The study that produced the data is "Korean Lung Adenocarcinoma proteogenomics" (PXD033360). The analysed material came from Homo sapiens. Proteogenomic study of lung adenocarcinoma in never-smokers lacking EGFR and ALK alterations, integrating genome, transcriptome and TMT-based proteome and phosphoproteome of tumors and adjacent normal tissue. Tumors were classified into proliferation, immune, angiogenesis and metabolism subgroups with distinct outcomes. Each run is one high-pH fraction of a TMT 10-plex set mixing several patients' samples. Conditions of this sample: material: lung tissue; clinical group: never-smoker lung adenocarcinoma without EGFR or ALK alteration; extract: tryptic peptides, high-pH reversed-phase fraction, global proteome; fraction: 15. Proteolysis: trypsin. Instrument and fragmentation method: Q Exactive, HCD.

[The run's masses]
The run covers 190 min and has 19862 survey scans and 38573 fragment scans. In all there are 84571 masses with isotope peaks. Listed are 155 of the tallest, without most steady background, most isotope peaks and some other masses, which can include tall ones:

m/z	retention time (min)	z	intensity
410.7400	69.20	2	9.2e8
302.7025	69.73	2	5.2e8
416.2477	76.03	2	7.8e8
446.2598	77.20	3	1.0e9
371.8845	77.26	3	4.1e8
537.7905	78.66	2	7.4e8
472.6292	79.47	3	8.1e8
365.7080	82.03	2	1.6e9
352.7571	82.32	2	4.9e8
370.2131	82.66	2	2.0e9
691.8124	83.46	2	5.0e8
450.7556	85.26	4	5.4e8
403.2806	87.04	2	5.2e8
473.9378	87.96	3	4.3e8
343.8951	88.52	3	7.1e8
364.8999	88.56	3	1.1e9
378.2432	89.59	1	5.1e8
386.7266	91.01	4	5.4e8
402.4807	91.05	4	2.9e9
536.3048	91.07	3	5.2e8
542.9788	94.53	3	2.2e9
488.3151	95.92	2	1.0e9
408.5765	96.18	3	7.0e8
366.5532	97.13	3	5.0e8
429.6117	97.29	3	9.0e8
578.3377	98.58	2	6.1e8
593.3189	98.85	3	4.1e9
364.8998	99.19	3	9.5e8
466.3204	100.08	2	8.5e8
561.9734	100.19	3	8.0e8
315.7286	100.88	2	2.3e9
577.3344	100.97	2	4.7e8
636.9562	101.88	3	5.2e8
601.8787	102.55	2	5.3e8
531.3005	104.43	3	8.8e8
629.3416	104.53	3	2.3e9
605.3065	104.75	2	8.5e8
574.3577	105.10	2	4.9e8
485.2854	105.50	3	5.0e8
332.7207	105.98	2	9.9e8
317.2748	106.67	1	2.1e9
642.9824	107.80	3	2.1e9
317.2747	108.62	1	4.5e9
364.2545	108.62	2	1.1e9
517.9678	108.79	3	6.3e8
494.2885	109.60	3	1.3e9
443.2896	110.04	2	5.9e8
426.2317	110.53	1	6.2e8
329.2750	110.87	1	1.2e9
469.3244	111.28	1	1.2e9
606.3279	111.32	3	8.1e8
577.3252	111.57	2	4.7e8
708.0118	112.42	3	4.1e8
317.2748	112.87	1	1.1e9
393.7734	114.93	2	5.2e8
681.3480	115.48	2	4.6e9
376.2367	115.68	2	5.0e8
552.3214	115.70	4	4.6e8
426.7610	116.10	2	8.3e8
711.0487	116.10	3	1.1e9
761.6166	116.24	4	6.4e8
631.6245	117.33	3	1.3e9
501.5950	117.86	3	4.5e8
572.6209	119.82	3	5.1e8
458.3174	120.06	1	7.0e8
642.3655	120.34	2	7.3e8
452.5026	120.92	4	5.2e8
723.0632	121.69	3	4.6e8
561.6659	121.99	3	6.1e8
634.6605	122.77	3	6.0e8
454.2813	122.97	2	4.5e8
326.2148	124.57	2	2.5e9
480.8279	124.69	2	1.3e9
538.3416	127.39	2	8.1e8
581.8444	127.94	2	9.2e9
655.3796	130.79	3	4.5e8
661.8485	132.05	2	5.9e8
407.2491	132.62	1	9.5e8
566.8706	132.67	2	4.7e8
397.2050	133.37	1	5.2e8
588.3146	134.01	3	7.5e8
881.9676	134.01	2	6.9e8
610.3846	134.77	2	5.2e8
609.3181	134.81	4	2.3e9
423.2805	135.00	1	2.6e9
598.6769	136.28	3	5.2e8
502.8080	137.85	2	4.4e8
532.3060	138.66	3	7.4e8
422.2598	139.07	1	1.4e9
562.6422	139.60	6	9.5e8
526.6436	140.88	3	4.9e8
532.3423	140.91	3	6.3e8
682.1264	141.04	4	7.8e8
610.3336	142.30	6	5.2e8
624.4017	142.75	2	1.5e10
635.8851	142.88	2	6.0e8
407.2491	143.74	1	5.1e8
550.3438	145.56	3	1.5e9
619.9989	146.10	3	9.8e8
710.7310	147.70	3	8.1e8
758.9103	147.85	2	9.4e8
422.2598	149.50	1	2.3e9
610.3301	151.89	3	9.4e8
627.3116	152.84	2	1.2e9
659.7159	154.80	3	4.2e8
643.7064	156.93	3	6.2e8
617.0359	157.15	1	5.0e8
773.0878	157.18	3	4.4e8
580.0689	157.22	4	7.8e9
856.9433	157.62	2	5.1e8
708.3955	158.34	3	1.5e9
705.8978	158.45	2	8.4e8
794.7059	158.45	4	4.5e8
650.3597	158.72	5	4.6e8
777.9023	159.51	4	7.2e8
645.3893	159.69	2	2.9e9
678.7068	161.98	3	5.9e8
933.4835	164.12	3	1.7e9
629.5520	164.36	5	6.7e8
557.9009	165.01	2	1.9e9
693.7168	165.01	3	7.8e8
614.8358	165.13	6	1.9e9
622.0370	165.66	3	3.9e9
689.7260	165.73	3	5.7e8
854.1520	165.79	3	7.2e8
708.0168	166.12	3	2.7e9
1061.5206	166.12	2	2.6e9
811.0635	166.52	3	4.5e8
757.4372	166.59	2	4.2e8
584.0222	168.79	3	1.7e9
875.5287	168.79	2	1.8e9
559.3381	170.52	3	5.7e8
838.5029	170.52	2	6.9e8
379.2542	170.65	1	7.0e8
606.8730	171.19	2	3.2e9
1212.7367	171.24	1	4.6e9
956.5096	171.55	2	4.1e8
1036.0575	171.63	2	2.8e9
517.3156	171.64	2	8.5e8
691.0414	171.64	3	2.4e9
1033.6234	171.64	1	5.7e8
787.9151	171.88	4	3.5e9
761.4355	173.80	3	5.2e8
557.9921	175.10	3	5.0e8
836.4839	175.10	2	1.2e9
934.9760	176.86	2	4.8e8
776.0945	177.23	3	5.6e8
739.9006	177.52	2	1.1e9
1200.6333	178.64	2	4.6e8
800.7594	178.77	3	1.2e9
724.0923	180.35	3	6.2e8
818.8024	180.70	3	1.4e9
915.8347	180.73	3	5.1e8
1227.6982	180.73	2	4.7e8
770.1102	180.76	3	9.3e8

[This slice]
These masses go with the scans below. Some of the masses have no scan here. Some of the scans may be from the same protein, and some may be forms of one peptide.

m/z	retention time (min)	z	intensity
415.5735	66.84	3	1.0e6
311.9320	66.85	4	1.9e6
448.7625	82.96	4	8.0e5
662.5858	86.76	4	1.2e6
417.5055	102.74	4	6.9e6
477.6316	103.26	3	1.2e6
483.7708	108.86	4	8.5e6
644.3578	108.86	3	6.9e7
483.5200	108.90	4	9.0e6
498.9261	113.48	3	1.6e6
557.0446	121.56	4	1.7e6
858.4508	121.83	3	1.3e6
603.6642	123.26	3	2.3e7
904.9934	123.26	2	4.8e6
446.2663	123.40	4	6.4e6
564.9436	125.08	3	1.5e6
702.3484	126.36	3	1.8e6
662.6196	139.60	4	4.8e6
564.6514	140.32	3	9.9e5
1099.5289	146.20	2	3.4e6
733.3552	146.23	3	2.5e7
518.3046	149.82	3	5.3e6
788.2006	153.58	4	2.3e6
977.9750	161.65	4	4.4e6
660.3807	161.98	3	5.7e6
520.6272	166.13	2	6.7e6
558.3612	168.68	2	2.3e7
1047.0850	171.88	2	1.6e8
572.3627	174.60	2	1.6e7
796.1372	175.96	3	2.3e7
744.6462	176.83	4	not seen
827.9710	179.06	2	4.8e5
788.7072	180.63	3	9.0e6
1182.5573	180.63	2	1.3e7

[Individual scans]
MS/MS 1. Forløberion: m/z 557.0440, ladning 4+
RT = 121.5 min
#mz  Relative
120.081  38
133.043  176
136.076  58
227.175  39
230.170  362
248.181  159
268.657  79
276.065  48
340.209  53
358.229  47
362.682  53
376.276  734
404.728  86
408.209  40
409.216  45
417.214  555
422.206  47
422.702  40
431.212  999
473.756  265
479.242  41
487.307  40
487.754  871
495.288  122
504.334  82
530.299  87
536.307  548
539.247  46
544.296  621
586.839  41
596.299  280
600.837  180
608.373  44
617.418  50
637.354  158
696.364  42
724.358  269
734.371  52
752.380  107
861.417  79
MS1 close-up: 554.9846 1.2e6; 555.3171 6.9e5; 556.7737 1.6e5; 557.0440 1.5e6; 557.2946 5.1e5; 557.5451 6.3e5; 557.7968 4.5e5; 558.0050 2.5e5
Candidate peptides:
- [+229.1629]-NHDQHLLLLC[+57.0215]DTC[+57.0215]K[+229.1629] 99%
Protein: PHD finger protein 14 (PHF14, O94880)
Marked peaks:
133.043 Imm-C(cam)
227.175 int(LL)
230.170 tag ion
268.657 y2 2+
276.065 int(C[+57.0215]D)
362.682 b4 2+
376.276 y1
422.206 b5-H2O 2+
422.702 b5-NH3 2+
431.212 b5 2+
479.242 b6-NH3 2+
487.754 b6 2+
536.307 y2
544.296 b7 2+
596.299 b3
600.837 b8 2+
637.354 y3
696.364 a4
724.358 b4
734.371 y4-H2O
752.380 y4
861.417 b5

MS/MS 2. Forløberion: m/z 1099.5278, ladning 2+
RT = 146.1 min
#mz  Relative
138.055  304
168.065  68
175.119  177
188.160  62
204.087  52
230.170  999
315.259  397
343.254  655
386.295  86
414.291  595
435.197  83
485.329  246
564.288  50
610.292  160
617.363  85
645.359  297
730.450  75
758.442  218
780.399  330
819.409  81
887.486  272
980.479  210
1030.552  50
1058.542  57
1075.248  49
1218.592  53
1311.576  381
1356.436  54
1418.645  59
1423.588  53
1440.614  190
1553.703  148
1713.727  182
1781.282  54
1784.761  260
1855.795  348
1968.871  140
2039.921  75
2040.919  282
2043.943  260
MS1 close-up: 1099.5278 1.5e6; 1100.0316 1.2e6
Candidate peptides:
- [+229.1629]-LAAC[+57.0215]LEGNC[+57.0215]AEGLGTNYR 99%
Protein: Prothrombin (F2, P00734)
Marked peaks:
175.119 y1
230.170 tag ion
315.259 a1
343.254 b1
386.295 a2
414.291 b2
435.197 y3-NH3
485.329 b3
610.292 y5
617.363 a4
645.359 b4
730.450 a5
758.442 b5
780.399 y7
887.486 b6
980.479 y9
1030.552 a8
1058.542 b8
1311.576 y12
1423.588 y13-NH3
1440.614 y13
1553.703 y14
1713.727 y15
1784.761 y16
1855.795 y17

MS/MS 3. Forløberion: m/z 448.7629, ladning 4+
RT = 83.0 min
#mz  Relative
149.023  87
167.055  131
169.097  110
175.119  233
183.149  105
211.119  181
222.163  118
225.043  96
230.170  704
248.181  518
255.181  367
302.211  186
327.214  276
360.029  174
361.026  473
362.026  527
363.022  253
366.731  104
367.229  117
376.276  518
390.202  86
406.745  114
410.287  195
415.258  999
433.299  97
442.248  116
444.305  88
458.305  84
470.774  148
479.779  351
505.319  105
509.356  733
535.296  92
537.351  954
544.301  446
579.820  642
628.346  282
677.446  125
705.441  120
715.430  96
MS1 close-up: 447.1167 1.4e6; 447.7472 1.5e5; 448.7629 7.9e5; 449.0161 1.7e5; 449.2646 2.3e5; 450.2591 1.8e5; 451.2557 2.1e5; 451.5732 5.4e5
Candidate peptides:
- VARPLPAEEPERAK[+229.1629] 99%
Protein: DNA (cytosine-5)-methyltransferase 1 (DNMT1, P26358)
Marked peaks:
169.097 int(PA)
230.170 tag ion
302.211 y3 2+
327.214 b3
366.731 y4 2+
376.276 y1
406.745 y5-NH3 2+
415.258 y5 2+
470.774 y6-H2O 2+
479.779 y6 2+
509.356 a5
535.296 y7-H2O 2+
537.351 b5
544.301 y7 2+
579.820 y8 2+
628.346 y9 2+
677.446 a7
705.441 b7
715.430 y4-NH3

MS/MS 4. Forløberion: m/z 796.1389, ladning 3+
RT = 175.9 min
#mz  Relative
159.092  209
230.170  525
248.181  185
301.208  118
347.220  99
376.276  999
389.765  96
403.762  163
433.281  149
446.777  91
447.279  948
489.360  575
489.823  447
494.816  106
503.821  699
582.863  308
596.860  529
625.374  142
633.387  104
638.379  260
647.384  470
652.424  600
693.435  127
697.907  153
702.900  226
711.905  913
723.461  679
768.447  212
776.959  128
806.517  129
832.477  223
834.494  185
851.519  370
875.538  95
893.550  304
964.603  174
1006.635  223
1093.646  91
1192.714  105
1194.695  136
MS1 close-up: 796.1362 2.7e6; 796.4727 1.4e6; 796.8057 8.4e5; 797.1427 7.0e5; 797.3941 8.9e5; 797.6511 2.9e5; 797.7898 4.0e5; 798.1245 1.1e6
Candidate peptides: unassigned

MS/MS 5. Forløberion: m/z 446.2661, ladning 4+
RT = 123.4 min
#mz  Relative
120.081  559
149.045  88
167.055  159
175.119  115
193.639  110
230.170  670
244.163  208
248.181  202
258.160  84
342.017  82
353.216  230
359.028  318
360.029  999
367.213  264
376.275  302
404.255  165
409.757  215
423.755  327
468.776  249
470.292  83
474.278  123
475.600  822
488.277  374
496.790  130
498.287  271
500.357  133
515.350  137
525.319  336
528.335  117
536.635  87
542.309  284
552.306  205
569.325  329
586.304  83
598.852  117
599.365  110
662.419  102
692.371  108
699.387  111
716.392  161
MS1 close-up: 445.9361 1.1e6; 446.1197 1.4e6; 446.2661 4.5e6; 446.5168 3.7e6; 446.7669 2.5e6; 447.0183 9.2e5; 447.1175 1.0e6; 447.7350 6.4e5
Candidate peptides:
- [+229.1629]-REAFLEQFRK[+229.1629] 99%
Protein: Tubulin gamma-1 chain (TUBG1, P23258)
Marked peaks:
120.081 Imm-F
193.639 b1 2+
230.170 tag ion
258.160 b2 2+
367.213 b4 2+
376.275 y1
404.255 y4 2+
423.755 b5 2+
468.776 y5 2+
488.277 b6 2+
498.287 b2-NH3
515.350 y2-NH3
525.319 y6 2+
552.306 b7 2+
569.325 b3-NH3
598.852 y7 2+
662.419 y3-NH3
716.392 b4-NH3

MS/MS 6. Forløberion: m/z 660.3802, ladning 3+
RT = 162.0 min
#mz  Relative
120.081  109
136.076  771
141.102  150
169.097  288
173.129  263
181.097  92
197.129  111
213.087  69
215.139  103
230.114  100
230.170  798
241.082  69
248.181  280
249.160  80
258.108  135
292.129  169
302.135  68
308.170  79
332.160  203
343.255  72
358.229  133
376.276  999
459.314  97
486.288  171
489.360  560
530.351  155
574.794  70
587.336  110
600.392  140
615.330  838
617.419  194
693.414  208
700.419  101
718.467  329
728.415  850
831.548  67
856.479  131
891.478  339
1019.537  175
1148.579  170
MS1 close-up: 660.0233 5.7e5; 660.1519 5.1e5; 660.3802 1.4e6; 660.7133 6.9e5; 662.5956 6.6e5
Candidate peptides:
- [+229.1629]-QQEIYQELTQLK[+229.1629] 99%
Protein: CD209 antigen (CD209, Q9NNX6)
Marked peaks:
136.076 Imm-Y
197.129 int(LT-H2O)
215.139 int(LT)
230.114 int(TQ)
230.170 tag ion
258.108 int(QE)
292.129 int(YQ)
358.229 b1
376.276 y1
486.288 b2
489.360 y2
587.336 a3
600.392 y3-NH3
615.330 b3
617.419 y3
700.419 a4
718.467 y4
728.415 b4
831.548 y5
891.478 b5
1019.537 b6
1148.579 b7

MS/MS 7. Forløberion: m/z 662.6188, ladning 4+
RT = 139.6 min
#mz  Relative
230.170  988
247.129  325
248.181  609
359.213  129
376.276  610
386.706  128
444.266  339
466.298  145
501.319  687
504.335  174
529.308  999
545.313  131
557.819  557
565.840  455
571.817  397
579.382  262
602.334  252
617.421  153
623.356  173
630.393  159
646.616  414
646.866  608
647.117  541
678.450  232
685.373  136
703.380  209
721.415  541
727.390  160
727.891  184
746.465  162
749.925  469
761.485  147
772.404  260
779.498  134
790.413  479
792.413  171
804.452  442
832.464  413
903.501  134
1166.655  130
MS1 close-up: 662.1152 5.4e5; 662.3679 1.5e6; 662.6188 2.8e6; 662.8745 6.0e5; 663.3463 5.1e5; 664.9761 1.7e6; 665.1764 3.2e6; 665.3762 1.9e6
Candidate peptides:
- [+229.1629]-VDTGTSLM[+15.9949]VGPVDEVRELQK[+229.1629] 90%
Protein: Cathepsin D (CTSD, P07339)
Marked peaks:
230.170 tag ion
376.276 y1
444.266 b2
501.319 y6 2+
504.335 y2
545.313 b3
565.840 y7 2+
602.334 b4
617.421 y3
623.356 y8 2+
646.616 precursor-CH4SO 4+
646.866 precursor-CH4SO 4+ isotope
647.117 precursor-CH4SO 4+ 2nd isotope
685.373 b5-H2O
703.380 b5
721.415 y10 2+
746.465 y4
749.925 y11 2+
772.404 b6-H2O
790.413 b6
903.501 b7

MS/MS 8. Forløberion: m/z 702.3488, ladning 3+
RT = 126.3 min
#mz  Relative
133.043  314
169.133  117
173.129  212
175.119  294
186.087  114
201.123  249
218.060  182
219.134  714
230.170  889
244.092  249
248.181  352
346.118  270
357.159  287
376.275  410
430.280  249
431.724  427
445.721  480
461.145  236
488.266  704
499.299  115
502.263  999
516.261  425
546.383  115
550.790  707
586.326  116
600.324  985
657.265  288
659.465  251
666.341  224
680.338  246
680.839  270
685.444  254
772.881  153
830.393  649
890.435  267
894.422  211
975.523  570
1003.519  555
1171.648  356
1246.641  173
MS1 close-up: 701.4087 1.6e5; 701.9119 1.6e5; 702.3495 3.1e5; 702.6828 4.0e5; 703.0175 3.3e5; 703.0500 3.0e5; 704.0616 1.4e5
Candidate peptides:
- [+229.1629]-RQEC[+57.0215]SIPVC[+57.0215]GQDQVTV 99%
Protein: Prothrombin (F2, P00734)
Marked peaks:
133.043 Imm-C(cam)
186.087 int(GQ)
201.123 y2-H2O
218.060 int(C[+57.0215]G)
219.134 y2
230.170 tag ion
244.092 int(QD)
346.118 int(C[+57.0215]GQ)
357.159 int(PVC[+57.0215])
445.721 b5 2+
461.145 int(C[+57.0215]GQD)
502.263 b6 2+
550.790 b7 2+
600.324 b8 2+
657.265 int(PVC[+57.0215]GQD)
680.338 b9 2+
680.839 b9 2+ isotope
772.881 b11 2+
830.393 b12 2+
890.435 b5
894.422 b13 2+
975.523 a6
1003.519 b6

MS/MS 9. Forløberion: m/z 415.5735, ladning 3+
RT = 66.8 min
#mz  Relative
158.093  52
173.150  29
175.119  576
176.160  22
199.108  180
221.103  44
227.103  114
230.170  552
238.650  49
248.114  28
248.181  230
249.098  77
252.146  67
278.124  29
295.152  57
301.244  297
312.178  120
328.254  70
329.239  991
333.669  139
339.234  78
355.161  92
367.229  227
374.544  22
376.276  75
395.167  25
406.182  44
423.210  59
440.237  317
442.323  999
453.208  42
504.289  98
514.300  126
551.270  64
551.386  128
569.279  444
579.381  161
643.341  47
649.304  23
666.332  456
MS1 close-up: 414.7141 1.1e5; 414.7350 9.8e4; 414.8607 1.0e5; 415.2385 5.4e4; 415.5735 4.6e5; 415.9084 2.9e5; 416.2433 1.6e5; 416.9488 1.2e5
Candidate peptides:
- [+229.1629]-VLHPEQHR 99%
Protein: DNA (cytosine-5)-methyltransferase 1 (DNMT1, P26358)
Marked peaks:
158.093 y1-NH3
175.119 y1
199.108 int(PE-CO)
227.103 int(PE)
230.170 tag ion
295.152 y2-NH3
301.244 a1
312.178 y2
329.239 b1
333.669 y5 2+
355.161 int(PEQ)
395.167 int(EQH)
423.210 y3-NH3
440.237 y3
442.323 b2
551.270 y4-H2O
551.386 a3
569.279 y4
579.381 b3
649.304 y5-NH3
666.332 y5

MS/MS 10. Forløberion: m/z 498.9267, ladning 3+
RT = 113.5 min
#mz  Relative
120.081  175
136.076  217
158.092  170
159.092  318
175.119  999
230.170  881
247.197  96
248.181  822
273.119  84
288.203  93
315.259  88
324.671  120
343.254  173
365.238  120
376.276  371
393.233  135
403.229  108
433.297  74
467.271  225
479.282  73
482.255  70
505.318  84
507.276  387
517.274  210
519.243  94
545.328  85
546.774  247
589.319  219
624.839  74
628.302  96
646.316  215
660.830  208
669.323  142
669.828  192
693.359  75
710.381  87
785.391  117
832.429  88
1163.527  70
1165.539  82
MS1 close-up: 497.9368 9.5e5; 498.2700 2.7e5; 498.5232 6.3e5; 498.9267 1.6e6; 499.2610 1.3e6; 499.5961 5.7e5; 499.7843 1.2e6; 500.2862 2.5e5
Candidate peptides:
- [+229.1629]-YNWRENLDR 99%
Protein: Prothrombin (F2, P00734)
Marked peaks:
136.076 Imm-Y
158.092 y1-NH3
159.092 Imm-W
175.119 y1
230.170 tag ion
273.119 y2-NH3
365.238 a1
393.233 b1
403.229 y3
479.282 a2
507.276 b2
517.274 y4
546.774 b6 2+
628.302 y5-H2O
646.316 y5
660.830 b8 2+
693.359 b3
785.391 y6-NH3
832.429 b4-NH3

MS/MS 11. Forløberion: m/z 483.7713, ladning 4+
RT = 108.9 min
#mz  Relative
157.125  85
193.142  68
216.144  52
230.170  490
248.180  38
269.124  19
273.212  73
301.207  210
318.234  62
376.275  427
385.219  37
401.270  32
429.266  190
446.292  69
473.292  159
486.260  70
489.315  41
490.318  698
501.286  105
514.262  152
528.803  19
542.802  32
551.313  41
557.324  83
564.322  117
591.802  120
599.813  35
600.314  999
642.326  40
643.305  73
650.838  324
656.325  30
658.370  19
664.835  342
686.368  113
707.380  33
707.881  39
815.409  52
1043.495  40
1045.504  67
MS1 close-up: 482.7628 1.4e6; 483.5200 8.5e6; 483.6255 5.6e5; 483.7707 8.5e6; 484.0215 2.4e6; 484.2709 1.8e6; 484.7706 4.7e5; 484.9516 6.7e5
Candidate peptides:
- [+229.1629]-AQQEERLDEINK[+229.1629] as its M+1 isotope 99%
Protein: Allograft inflammatory factor 1 (AIF1, P55008)
Marked peaks:
230.170 tag ion
273.212 a1
301.207 b1
376.275 y1
385.219 int(RLD)
401.270 a2
429.266 b2
473.292 y2-NH3
486.260 b6 2+
490.318 y2
514.262 int(ERLD)
542.802 b7 2+
557.324 b3
591.802 b8-NH3 2+
600.314 b8 2+
656.325 b9-NH3 2+
658.370 a4
664.835 b9 2+
686.368 b4
815.409 b5

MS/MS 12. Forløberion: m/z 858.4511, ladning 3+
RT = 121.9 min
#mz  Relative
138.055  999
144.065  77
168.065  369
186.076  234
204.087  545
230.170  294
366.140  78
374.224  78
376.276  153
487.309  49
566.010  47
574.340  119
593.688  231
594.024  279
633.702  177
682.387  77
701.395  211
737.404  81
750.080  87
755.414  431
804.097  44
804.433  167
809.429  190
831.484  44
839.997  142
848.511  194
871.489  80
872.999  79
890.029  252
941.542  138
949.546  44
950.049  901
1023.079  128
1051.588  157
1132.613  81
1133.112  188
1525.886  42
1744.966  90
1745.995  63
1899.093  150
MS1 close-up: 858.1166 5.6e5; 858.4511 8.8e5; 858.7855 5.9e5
Candidate peptides:
- [+229.1629]-GSLSYLN[+876.3223]VTRK[+229.1629] as its M+1 isotope 90%
Protein: Cathepsin D (CTSD, P07339)
Marked peaks:
138.055 oxonium HexNAc fragment
144.065 oxonium HexNAc fragment
168.065 oxonium HexNAc-2H2O
186.076 oxonium HexNAc-H2O
204.087 oxonium HexNAc
230.170 tag ion
366.140 oxonium HexHexNAc
374.224 b2
376.276 y1
487.309 b3
566.010 Y0 3+
574.340 b4
633.702 Y1 3+
682.387 Y1+Fuc 3+
701.395 Y2 3+
737.404 b5
750.080 Y2+Fuc 3+
755.414 Y3 3+
809.429 Y4 3+
848.511 Y0 2+
950.049 Y1 2+
1023.079 Y1+Fuc 2+
1051.588 Y2 2+
1132.613 Y3 2+
1133.112 Y3 2+ isotope
1899.093 Y1

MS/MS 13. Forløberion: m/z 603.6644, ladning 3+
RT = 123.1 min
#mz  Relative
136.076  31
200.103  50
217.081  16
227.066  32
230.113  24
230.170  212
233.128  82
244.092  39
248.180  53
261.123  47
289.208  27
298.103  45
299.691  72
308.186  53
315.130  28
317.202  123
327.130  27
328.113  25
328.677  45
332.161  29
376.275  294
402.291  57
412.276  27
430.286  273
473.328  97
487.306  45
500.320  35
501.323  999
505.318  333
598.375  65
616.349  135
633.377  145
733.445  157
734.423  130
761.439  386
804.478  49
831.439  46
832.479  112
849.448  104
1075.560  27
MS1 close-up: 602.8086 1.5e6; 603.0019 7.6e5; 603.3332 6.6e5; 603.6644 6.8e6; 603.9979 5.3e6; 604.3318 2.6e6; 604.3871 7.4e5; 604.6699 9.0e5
Candidate peptides:
- [+229.1629]-SLAPYAQDTQEK[+229.1629] 99%
Protein: Apolipoprotein A-IV (APOA4, P06727)
Marked peaks:
136.076 Imm-Y
200.103 int(AQ)
217.081 int(DT)
230.113 int(TQ)
230.170 tag ion
233.128 int(PY-CO)
244.092 int(QD)
261.123 int(PY)
289.208 a1
308.186 y3-H2O 2+
315.130 int(AQD)
317.202 b1
332.161 int(APY)
376.275 y1
402.291 a2
412.276 b2-H2O
430.286 b2
473.328 a3
487.306 y2-H2O
501.323 b3
505.318 y2
598.375 b4
616.349 y3-NH3
633.377 y3
733.445 a5
734.423 y4
761.439 b5
804.478 a6
831.439 y5-H2O
832.479 b6
849.448 y5
1075.560 b8

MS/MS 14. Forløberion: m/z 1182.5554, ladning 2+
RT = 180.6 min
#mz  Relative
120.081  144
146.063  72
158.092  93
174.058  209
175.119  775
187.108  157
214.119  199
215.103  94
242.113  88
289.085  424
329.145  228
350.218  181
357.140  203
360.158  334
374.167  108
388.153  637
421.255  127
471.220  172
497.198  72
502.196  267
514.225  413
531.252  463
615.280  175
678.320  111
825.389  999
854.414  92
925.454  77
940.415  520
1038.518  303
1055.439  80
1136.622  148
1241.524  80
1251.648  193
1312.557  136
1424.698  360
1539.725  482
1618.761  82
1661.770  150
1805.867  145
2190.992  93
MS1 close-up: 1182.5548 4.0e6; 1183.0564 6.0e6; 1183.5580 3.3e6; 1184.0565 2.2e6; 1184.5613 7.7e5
Candidate peptides:
- [+42.0106]-MDVNIAPLRAWDDFFPGSDR 99%
Protein: PRA1 family protein 3 (ARL6IP5, O75915)
Marked peaks:
120.081 Imm-F
146.063 a1
158.092 y1-NH3
174.058 b1
175.119 y1
187.108 int(DV-CO)
214.119 int(VN)
215.103 int(DV)
242.113 int(PGS)
289.085 b2
329.145 int(DVN)
357.140 int(PGSD)
360.158 a3
388.153 b3
502.196 b4
514.225 y5-NH3
531.252 y5
615.280 b5
678.320 y6
825.389 y7
940.415 y8
1038.518 y18 2+
1055.439 y9
1241.524 y10
1312.557 y11
1424.698 b12
1539.725 b13
1661.770 y14-NH3

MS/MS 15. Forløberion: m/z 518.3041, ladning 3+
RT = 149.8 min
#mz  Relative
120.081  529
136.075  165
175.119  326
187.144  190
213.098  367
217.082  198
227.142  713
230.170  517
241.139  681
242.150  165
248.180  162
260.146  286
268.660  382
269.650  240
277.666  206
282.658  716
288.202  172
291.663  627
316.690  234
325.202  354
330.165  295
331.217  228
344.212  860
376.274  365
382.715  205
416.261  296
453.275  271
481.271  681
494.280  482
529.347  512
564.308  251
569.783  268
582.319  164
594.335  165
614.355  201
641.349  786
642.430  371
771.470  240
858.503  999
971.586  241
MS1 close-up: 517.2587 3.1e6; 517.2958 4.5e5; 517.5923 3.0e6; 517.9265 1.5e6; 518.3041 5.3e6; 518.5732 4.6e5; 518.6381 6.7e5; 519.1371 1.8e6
Candidate peptides:
- [+229.1629]-NHTLSELLQLR 99%
Protein: E3 ubiquitin-protein ligase TRIM47 (TRIM47, Q96LD4)
Marked peaks:
175.119 y1
217.082 int(SE)
230.170 tag ion
241.139 b2 2+
242.150 int(LQ)
282.658 b3-H2O 2+
288.202 y2
291.663 b3 2+
330.165 int(LSE)
344.212 b1
382.715 b5-H2O 2+
416.261 y3
453.275 a2
481.271 b2
529.347 y4
564.308 b3-H2O
582.319 b3
642.430 y5
771.470 y6
858.503 y7
971.586 y8

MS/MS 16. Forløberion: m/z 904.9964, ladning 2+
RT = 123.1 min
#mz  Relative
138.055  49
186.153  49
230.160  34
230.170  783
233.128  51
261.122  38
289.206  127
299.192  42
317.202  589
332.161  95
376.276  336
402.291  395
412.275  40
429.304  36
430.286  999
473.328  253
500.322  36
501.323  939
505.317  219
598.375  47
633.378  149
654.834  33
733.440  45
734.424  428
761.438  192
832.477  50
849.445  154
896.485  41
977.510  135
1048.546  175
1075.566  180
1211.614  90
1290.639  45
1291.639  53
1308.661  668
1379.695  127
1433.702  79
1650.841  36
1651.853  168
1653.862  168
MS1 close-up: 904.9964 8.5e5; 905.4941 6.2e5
Same neutral mass as scan 13, at another charge and at about the same time. The peaks in common include that scan's b5, b6, b8, y1, y2, y3, y4 and y5.
Candidate peptides:
- [+229.1629]-SLAPYAQDTQEK[+229.1629] 99%
Protein: Apolipoprotein A-IV (APOA4, P06727)
Marked peaks:
230.170 tag ion
233.128 int(PY-CO)
261.122 int(PY)
289.206 a1
317.202 b1
332.161 int(APY)
376.276 y1
402.291 a2
412.275 b2-H2O
430.286 b2
473.328 a3
501.323 b3
505.317 y2
598.375 b4
633.378 y3
654.834 y9 2+
733.440 a5
734.424 y4
761.438 b5
832.477 b6
849.445 y5
896.485 precursor-NH3 2+
977.510 y6
1048.546 y7
1075.566 b8
1211.614 y8
1290.639 y9-H2O
1291.639 y9-NH3
1308.661 y9
1379.695 y10
1433.702 b11

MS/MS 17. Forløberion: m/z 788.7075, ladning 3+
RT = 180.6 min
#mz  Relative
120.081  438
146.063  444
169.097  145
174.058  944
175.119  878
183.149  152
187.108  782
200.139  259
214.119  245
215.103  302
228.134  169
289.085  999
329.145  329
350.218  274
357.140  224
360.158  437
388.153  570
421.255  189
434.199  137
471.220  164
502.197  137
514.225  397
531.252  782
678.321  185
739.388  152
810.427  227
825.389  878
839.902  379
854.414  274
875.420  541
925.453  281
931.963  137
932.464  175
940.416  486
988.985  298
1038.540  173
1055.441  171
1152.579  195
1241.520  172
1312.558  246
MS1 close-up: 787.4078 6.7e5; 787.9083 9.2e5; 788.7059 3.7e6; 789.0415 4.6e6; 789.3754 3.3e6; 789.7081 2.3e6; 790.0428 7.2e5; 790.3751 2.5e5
Same neutral mass as scan 14, at another charge and at about the same time. Recurring here: that scan's y1, y5, y6, y7, y8, y9, y10 and y11.
Candidate peptides:
- [+42.0106]-MDVNIAPLRAWDDFFPGSDR 99%
Protein: PRA1 family protein 3 (ARL6IP5, O75915)
Marked peaks:
120.081 Imm-F
146.063 a1
169.097 int(AP)
174.058 b1
175.119 y1
187.108 int(DV-CO)
200.139 int(NI-CO)
214.119 int(VN)
215.103 int(DV)
228.134 int(NI)
289.085 b2
329.145 int(DVN)
357.140 int(PGSD)
360.158 a3
388.153 b3
434.199 y4
502.197 b4
514.225 y5-NH3
531.252 y5
678.321 y6
739.388 int(PLRAWD)
825.389 y7
839.902 y14 2+
875.420 y15 2+
931.963 y16 2+
932.464 y16 2+ isotope
940.416 y8
988.985 y17 2+
1055.441 y9
1241.520 y10
1312.558 y11

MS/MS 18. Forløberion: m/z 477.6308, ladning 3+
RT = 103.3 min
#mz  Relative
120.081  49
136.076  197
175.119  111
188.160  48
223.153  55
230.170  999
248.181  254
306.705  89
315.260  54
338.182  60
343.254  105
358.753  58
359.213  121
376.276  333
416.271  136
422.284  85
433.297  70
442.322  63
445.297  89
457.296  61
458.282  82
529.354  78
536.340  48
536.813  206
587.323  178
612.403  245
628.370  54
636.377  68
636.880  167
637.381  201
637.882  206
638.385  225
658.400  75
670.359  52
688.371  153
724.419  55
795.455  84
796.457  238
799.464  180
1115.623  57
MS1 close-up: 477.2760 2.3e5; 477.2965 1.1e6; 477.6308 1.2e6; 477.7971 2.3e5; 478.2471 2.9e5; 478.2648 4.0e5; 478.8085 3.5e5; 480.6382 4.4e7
Candidate peptides:
- [+229.1629]-EVETLPRK[+229.1629] as its M+1 isotope 99%
Protein: Utrophin (UTRN, P46939)
Marked peaks:
230.170 tag ion
306.705 y3-NH3 2+
359.213 b1
376.276 y1
422.284 y5 2+
458.282 b2
536.340 y7 2+
587.323 b3
612.403 y3-NH3
670.359 b4-H2O
688.371 b4

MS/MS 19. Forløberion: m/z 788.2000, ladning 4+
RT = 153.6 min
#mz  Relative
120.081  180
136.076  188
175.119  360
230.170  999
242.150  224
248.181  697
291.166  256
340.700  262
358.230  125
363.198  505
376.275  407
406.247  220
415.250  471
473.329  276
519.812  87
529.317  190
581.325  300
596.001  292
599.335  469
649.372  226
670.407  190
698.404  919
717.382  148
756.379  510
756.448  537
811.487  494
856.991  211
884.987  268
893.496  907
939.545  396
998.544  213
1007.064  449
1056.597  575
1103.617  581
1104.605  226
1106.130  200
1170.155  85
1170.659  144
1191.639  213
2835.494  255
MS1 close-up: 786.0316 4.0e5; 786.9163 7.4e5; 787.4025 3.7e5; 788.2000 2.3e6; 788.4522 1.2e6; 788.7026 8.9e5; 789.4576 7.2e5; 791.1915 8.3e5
Candidate peptides:
- [+229.1629]-GQPSVLQVVNLPIVERPVC[+57.0215]K[+229.1629]DSTR 90%
Protein: Prothrombin (F2, P00734)
Marked peaks:
175.119 y1
230.170 tag ion
242.150 int(LQ)
363.198 y3
415.250 b2
581.325 b4-H2O
596.001 y13 3+
599.335 b4
670.407 a5
698.404 b5
811.487 b6
884.987 y13-NH3 2+
893.496 y13 2+
939.545 b7
998.544 y15-NH3 2+
1007.064 y15 2+
1056.597 y16 2+
1106.130 y17 2+
1170.155 y18 2+
1170.659 y18 2+ isotope
1191.639 y8

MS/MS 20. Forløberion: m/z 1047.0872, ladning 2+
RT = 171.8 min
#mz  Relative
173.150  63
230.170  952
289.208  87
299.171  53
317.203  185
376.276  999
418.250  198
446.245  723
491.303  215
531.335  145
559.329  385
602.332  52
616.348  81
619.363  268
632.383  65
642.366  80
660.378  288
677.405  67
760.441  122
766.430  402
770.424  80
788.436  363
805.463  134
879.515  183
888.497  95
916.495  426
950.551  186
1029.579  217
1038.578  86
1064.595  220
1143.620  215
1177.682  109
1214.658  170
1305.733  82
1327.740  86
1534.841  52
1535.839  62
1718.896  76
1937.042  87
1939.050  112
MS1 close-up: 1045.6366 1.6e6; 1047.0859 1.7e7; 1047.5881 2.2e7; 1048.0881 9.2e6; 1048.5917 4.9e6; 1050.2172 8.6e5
Candidate peptides:
- [+229.1629]-SELTQQLNALFQDK[+229.1629] 99%
Protein: Apolipoprotein A-IV (APOA4, P06727)
Marked peaks:
230.170 tag ion
289.208 a1
299.171 int(LNA)
317.203 b1
376.276 y1
418.250 a2
446.245 b2
491.303 y2
531.335 a3
559.329 b3
602.332 y3-NH3
619.363 y3
632.383 a4
642.366 b4-H2O
660.378 b4
760.441 a5
766.430 y4
770.424 b5-H2O
788.436 b5
879.515 y5
888.497 a6
916.495 b6
950.551 y6
1029.579 b7
1038.578 precursor-NH3 2+
1064.595 y7
1143.620 b8
1177.682 y8
1214.658 b9
1305.733 y9
1327.740 b10
1534.841 y11
1535.839 y11 isotope

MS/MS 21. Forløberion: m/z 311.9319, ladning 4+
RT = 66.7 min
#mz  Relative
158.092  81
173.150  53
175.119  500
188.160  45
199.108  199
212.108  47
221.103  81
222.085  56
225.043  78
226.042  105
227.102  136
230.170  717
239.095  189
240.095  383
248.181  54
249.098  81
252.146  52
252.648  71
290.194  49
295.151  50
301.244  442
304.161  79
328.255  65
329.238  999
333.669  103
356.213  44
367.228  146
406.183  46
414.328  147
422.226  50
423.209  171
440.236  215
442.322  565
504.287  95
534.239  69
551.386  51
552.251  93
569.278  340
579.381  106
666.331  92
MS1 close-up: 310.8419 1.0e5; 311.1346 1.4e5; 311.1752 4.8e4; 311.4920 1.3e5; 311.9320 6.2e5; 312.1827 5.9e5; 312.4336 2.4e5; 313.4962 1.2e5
The same neutral mass as scan 9, at another charge and at about the same time. The peaks in common include scan 9's b1, b2, b3, y1, y3, y4, y5 and y5 2+.
Candidate peptides:
- [+229.1629]-VLHPEQHR 99%
Protein: DNA (cytosine-5)-methyltransferase 1 (DNMT1, P26358)
Marked peaks:
158.092 y1-NH3
175.119 y1
199.108 int(PE-CO)
212.108 y3-NH3 2+
227.102 int(PE)
230.170 tag ion
290.194 b3 2+
295.151 y2-NH3
301.244 a1
329.238 b1
333.669 y5 2+
414.328 a2
422.226 y3-H2O
423.209 y3-NH3
440.236 y3
442.322 b2
551.386 a3
552.251 y4-NH3
569.278 y4
579.381 b3
666.331 y5

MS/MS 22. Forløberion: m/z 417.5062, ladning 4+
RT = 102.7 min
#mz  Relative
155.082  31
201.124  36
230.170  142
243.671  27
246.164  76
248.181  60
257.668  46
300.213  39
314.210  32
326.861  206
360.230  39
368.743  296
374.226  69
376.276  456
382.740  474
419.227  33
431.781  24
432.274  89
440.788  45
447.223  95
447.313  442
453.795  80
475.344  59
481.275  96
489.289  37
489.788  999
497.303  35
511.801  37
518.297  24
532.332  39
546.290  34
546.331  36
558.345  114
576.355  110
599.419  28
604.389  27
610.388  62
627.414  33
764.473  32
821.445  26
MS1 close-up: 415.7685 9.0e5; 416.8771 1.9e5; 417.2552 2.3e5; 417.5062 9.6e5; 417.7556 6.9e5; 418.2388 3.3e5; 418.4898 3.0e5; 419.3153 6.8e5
Candidate peptides:
- [+229.1629]-RQIHVDIEAK[+229.1629] 99%
Protein: Utrophin (UTRN, P46939)
Marked peaks:
230.170 tag ion
257.668 b2 2+
314.210 b3 2+
326.861 b6 3+
374.226 b4-NH3 2+
376.276 y1
382.740 b4 2+
432.274 b5 2+
447.313 y2
481.275 b6-NH3 2+
489.788 b6 2+
497.303 b2-NH3
546.331 b7 2+
558.345 y3-H2O
576.355 y3
599.419 a3
610.388 b3-NH3
627.414 b3
764.473 b4

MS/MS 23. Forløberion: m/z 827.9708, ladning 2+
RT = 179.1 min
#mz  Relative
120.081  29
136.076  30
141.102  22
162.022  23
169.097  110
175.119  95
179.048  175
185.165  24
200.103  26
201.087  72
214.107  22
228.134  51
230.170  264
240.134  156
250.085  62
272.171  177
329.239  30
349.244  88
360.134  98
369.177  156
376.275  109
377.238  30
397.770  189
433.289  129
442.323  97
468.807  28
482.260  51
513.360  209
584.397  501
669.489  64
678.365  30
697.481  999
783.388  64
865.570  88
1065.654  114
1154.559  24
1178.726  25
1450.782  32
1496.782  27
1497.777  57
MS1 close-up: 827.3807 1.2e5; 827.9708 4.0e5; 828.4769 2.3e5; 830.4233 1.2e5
Candidate peptides:
- [+229.1629]-VLAALPAAELVQAC[+57.0215] 99%
Protein: F-box only protein 2 (FBXO2, Q9UK22)
Marked peaks:
141.102 int(PA-CO)
169.097 int(PA)
179.048 y1
200.103 int(QA)
201.087 int(AE)
228.134 int(VQ)
230.170 tag ion
240.134 int(PAA)
250.085 y2
329.239 b1
360.134 y3-H2O
369.177 int(PAAE)
442.323 b2
482.260 int(PAAEL)
513.360 b3
584.397 b4
669.489 a5
697.481 b5
865.570 b7
1065.654 b9
1178.726 b10

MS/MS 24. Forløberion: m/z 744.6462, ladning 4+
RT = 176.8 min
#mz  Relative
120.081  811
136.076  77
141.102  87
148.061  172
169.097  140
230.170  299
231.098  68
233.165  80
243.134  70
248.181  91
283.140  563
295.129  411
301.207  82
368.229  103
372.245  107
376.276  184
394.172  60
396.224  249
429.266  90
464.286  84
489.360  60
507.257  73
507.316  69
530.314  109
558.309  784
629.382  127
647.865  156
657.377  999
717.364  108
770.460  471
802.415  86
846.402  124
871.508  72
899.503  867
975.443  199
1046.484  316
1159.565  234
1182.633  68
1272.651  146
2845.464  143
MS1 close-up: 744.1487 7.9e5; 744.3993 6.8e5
Candidate peptides:
- [+229.1629]-AAGEVLEPANLLAEEK[+229.1629]DEDLLFE as its M+2 isotope 55%
- [+229.1629]-AAGEVLEPAN[+0.9840]LLAEEK[+229.1629]DEDLLFE as its M+1 isotope 35%
Protein: V-type proton ATPase subunit D (ATP6V1D, Q9Y5K8)
Marked peaks, assuming the first:
120.081 Imm-F
141.102 int(PA-CO)
148.061 y1
169.097 int(PA)
230.170 tag ion
243.134 int(LE)
283.140 int(PAN)
295.129 y2
301.207 b1
372.245 b2
396.224 int(PANL)
429.266 b3
530.314 a4
558.309 b4
629.382 a5
657.377 b5
717.364 int(K[+229.1629]DED)
770.460 b6
871.508 a7
899.503 b7

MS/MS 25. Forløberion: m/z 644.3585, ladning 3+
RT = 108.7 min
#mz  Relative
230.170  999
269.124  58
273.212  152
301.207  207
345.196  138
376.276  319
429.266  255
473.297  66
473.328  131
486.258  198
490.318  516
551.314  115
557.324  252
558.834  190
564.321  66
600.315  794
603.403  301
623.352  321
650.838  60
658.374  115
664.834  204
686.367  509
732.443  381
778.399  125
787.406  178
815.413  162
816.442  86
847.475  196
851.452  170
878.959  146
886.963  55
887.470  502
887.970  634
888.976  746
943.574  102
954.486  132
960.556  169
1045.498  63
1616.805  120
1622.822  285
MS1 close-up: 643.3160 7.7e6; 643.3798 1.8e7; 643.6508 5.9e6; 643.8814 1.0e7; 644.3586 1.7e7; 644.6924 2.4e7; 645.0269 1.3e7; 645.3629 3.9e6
Candidate peptides:
- [+229.1629]-AQQEERLDEINK[+229.1629] 99%
Protein: Allograft inflammatory factor 1 (AIF1, P55008)
Marked peaks:
230.170 tag ion
273.212 a1
301.207 b1
376.276 y1
429.266 b2
473.297 y2-NH3
486.258 b6 2+
490.318 y2
557.324 b3
558.834 y7 2+
600.315 b8 2+
603.403 y3
623.352 y8 2+
658.374 a4
664.834 b9 2+
686.367 b4
732.443 y4
778.399 b11 2+
815.413 b5
847.475 y5
954.486 b6-NH3
960.556 y6

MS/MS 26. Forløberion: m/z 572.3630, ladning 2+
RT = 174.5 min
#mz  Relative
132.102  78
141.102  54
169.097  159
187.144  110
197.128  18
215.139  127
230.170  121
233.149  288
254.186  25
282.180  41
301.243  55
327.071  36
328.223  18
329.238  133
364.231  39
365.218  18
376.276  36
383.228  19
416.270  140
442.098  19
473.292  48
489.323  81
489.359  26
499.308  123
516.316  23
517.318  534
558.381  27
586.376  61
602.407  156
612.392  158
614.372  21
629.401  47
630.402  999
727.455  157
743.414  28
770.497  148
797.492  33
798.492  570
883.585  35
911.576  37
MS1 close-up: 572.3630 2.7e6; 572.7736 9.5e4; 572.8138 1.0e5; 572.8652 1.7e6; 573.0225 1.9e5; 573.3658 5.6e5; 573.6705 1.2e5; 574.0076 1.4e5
Candidate peptides:
- [+229.1629]-VSTLPAITL 99%
Protein: Cathepsin D (CTSD, P07339)
Marked peaks:
132.102 y1
141.102 int(PA-CO)
169.097 int(PA)
215.139 y2-H2O
230.170 tag ion
233.149 y2
282.180 int(LPA)
301.243 a1
328.223 y3-H2O
329.238 b1
383.228 int(TLPA)
416.270 b2
489.323 a3
499.308 b3-H2O
517.318 b3
602.407 a4
612.392 b4-H2O
630.402 b4
727.455 b5
770.497 a6
798.492 b6
883.585 a7
911.576 b7

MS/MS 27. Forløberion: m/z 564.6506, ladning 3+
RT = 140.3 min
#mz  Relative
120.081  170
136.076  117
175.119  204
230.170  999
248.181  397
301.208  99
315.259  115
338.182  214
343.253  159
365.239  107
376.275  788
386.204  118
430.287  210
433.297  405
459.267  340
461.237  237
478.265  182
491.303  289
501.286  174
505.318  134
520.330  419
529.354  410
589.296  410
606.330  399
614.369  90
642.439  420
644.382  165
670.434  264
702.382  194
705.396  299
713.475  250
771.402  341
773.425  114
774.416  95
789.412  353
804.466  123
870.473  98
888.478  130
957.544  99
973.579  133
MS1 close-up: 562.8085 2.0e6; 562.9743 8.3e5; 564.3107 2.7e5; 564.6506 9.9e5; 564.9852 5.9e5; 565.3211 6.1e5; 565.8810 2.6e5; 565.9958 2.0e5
Candidate peptides:
- [+229.1629]-AC[+57.0215]QLSVVVDDK[+229.1629] 99%
Protein: DNA (cytosine-5)-methyltransferase 1 (DNMT1, P26358)
Marked peaks:
230.170 tag ion
301.208 b1
376.275 y1
461.237 b2
491.303 y2
589.296 b3
606.330 y3
702.382 b4
705.396 y4
771.402 b5-H2O
789.412 b5
804.466 y5
870.473 b6-H2O
888.478 b6

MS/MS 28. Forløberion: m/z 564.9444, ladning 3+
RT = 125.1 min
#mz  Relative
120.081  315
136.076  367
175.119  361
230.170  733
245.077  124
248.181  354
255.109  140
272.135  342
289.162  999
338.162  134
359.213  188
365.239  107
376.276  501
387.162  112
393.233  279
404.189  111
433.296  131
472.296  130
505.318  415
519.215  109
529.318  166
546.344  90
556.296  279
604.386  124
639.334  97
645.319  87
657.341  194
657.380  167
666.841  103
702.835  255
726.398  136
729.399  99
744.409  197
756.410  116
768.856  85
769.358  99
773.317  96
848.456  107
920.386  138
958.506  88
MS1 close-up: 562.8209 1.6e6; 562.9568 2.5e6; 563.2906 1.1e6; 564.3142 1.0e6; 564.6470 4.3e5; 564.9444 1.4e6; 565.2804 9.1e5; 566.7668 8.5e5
Candidate peptides:
- [+229.1629]-YYTVFDRDN[+0.9840]NR 99%
Protein: Cathepsin D (CTSD, P07339)
Marked peaks:
120.081 Imm-F
136.076 Imm-Y
175.119 y1
230.170 tag ion
272.135 y2-NH3
289.162 y2
338.162 y5 2+
365.239 a1
387.162 y3-NH3
393.233 b1
404.189 y3
519.215 y4
556.296 b2
639.334 b3-H2O
645.319 b8 2+
657.341 b3
702.835 b9 2+
756.410 b4
773.317 y6-NH3
920.386 y7-NH3

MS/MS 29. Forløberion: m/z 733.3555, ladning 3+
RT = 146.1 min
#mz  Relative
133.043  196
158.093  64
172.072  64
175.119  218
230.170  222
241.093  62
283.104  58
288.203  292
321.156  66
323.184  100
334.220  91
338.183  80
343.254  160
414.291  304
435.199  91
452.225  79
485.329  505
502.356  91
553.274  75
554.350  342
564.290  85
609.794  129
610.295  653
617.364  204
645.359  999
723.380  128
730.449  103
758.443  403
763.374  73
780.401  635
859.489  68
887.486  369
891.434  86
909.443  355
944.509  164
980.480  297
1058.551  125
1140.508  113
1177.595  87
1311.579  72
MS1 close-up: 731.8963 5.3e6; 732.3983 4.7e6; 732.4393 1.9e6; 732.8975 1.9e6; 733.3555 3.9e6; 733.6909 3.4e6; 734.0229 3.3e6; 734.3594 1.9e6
Same neutral mass as scan 2, in a different charge state and at about the same time. Recurring here: scan 2's b5, b6, b8, y1, y5, y7, y9 and y12.
Candidate peptides:
- [+229.1629]-LAAC[+57.0215]LEGNC[+57.0215]AEGLGTNYR 99%
Protein: Prothrombin (F2, P00734)
Marked peaks:
133.043 Imm-C(cam)
158.093 y1-NH3
172.072 int(GN)
175.119 y1
230.170 tag ion
321.156 y2-NH3
338.183 y2
343.254 b1
414.291 b2
435.199 y3-NH3
452.225 y3
485.329 b3
553.274 y4
610.295 y5
617.364 a4
645.359 b4
723.380 y6
730.449 a5
758.443 b5
763.374 y7-NH3
780.401 y7
859.489 a6
887.486 b6
891.434 y8-H2O
909.443 y8
944.509 b7
980.480 y9
1058.551 b8
1140.508 y10
1311.579 y12

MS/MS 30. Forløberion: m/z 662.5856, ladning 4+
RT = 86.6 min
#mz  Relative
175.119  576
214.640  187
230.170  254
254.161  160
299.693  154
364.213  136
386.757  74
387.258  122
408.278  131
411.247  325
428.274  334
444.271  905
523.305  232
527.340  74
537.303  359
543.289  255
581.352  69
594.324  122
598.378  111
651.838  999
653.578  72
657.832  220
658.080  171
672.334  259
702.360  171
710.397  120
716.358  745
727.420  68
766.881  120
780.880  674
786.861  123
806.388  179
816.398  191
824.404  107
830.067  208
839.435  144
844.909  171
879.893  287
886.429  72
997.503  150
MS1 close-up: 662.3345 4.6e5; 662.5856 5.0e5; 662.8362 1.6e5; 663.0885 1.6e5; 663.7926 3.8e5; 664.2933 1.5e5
Candidate peptides:
- [+229.1629]-K[+229.1629]ANDGEGGDEEAGTEEAVPRR as its M+2 isotope 99%
Protein: Cdc42 effector protein 4 (CDC42EP4, Q9H3Q1)
Marked peaks:
175.119 y1
214.640 y3 2+
230.170 tag ion
254.161 int(PR)
299.693 y5 2+
364.213 y6 2+
386.757 b3 2+
387.258 b3 2+ isotope
411.247 y3-NH3
428.274 y3
444.271 b4 2+
527.340 y4
537.303 b6 2+
543.289 y10 2+
581.352 y5-NH3
594.324 b8 2+
598.378 y5
651.838 b9 2+
657.832 precursor-NH3 4+
658.080 precursor-NH3 4+ isotope
672.334 y12 2+
710.397 y6-NH3
716.358 b10 2+
727.420 y6
780.880 b11 2+
786.861 y15 2+
816.398 b12 2+
824.404 b20 3+
839.435 y7-NH3
844.909 b13 2+
879.893 y17 2+
886.429 b14-H2O 2+
997.503 y9-NH3

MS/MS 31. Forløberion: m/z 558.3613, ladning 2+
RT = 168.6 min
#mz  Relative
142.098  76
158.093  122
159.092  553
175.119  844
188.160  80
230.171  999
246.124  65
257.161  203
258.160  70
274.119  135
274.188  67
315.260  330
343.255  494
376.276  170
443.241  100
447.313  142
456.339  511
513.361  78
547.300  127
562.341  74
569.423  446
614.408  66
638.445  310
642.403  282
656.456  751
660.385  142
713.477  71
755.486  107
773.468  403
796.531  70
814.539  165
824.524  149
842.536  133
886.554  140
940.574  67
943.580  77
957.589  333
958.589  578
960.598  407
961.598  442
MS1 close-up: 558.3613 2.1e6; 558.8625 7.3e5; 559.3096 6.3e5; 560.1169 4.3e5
Candidate peptides:
- [+229.1629]-ILLSWVR 99%
Protein: Utrophin (UTRN, P46939) (or a close relative)
Marked peaks:
158.093 y1-NH3
159.092 Imm-W
175.119 y1
230.171 tag ion
246.124 int(SW-CO)
257.161 y2-NH3
274.119 int(SW)
274.188 y2
315.260 a1
343.255 b1
443.241 y3-NH3
456.339 b2
547.300 y4
569.423 b3
638.445 b4-H2O
656.456 b4
660.385 y5
773.468 y6
814.539 a5
824.524 b5-H2O
842.536 b5

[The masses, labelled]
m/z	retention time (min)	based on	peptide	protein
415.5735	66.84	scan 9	[+229.1629]-VLHPEQHR	DNMT1
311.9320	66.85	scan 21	[+229.1629]-VLHPEQHR	DNMT1
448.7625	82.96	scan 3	VARPLPAEEPERAK[+229.1629]	DNMT1
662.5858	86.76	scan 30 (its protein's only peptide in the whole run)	[+229.1629]-K[+229.1629]ANDGEGGDEEAGTEEAVPRR as its M+2 isotope	CDC42EP4 (rests on one peptide)
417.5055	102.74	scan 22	[+229.1629]-RQIHVDIEAK[+229.1629]	UTRN
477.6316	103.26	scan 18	[+229.1629]-EVETLPRK[+229.1629] as its M+1 isotope	UTRN
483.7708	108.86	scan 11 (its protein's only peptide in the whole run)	[+229.1629]-AQQEERLDEINK[+229.1629] as its M+1 isotope	AIF1 (rests on one peptide)
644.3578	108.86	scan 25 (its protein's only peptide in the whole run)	[+229.1629]-AQQEERLDEINK[+229.1629]	AIF1 (rests on one peptide)
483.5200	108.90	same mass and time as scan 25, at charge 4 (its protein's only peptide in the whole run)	[+229.1629]-AQQEERLDEINK[+229.1629]	AIF1 (rests on one peptide)
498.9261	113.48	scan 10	[+229.1629]-YNWRENLDR	F2
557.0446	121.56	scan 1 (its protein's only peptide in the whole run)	[+229.1629]-NHDQHLLLLC[+57.0215]DTC[+57.0215]K[+229.1629]	PHF14 (rests on one peptide)
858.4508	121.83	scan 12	[+229.1629]-GSLSYLN[+876.3223]VTRK[+229.1629] as its M+1 isotope	CTSD
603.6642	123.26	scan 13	[+229.1629]-SLAPYAQDTQEK[+229.1629]	APOA4
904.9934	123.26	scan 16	[+229.1629]-SLAPYAQDTQEK[+229.1629]	APOA4
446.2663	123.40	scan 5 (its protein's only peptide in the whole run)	[+229.1629]-REAFLEQFRK[+229.1629]	TUBG1 (rests on one peptide)
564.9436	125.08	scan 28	[+229.1629]-YYTVFDRDN[+0.9840]NR	CTSD
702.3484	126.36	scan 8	[+229.1629]-RQEC[+57.0215]SIPVC[+57.0215]GQDQVTV	F2
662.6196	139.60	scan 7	[+229.1629]-VDTGTSLM[+15.9949]VGPVDEVRELQK[+229.1629]	CTSD
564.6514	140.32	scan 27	[+229.1629]-AC[+57.0215]QLSVVVDDK[+229.1629]	DNMT1
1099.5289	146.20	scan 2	[+229.1629]-LAAC[+57.0215]LEGNC[+57.0215]AEGLGTNYR	F2
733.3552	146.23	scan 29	[+229.1629]-LAAC[+57.0215]LEGNC[+57.0215]AEGLGTNYR	F2
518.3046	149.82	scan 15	[+229.1629]-NHTLSELLQLR	TRIM47
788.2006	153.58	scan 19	[+229.1629]-GQPSVLQVVNLPIVERPVC[+57.0215]K[+229.1629]DSTR	F2
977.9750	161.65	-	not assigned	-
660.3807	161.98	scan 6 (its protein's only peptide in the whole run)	[+229.1629]-QQEIYQELTQLK[+229.1629]	CD209 (rests on one peptide)
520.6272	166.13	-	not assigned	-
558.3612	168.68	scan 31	[+229.1629]-ILLSWVR	UTRN (or a close relative)
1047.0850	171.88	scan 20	[+229.1629]-SELTQQLNALFQDK[+229.1629]	APOA4
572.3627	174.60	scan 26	[+229.1629]-VSTLPAITL	CTSD
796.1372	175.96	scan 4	not assigned	-
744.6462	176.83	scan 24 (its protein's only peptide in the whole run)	[+229.1629]-AAGEVLEPANLLAEEK[+229.1629]DEDLLFE as its M+2 isotope (uncertain)	ATP6V1D (rests on one peptide)
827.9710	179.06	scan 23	[+229.1629]-VLAALPAAELVQAC[+57.0215]	FBXO2
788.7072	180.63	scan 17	[+42.0106]-MDVNIAPLRAWDDFFPGSDR	ARL6IP5
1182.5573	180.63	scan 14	[+42.0106]-MDVNIAPLRAWDDFFPGSDR	ARL6IP5

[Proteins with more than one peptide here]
- Scans 2, 8, 10, 19 and 29: 4 peptides of Prothrombin (F2, P00734). These scans cover residues 100-117, 178-193, 453-461 and 518-541 of its 622 residues.
- Scans 3, 9, 21 and 27: 3 peptides of DNA (cytosine-5)-methyltransferase 1 (DNMT1, P26358). These scans cover residues 213-226, 1338-1348 and 1539-1546 of its 1616 residues.
- Scans 7, 12, 26 and 28: 4 peptides of Cathepsin D (CTSD, P07339). These scans cover residues 257-267, 294-313, 332-340 and 393-403 of its 412 residues.
- Scans 13, 16 and 20: 2 peptides of Apolipoprotein A-IV (APOA4, P06727). These scans cover residues 52-65 and 222-233 of its 396 residues.
- Scans 18, 22 and 31: 3 peptides of Utrophin (UTRN, P46939). These scans cover residues 155-161, 265-272 and 680-689 of its 3433 residues. 1 of the peptides could also come from a close relative.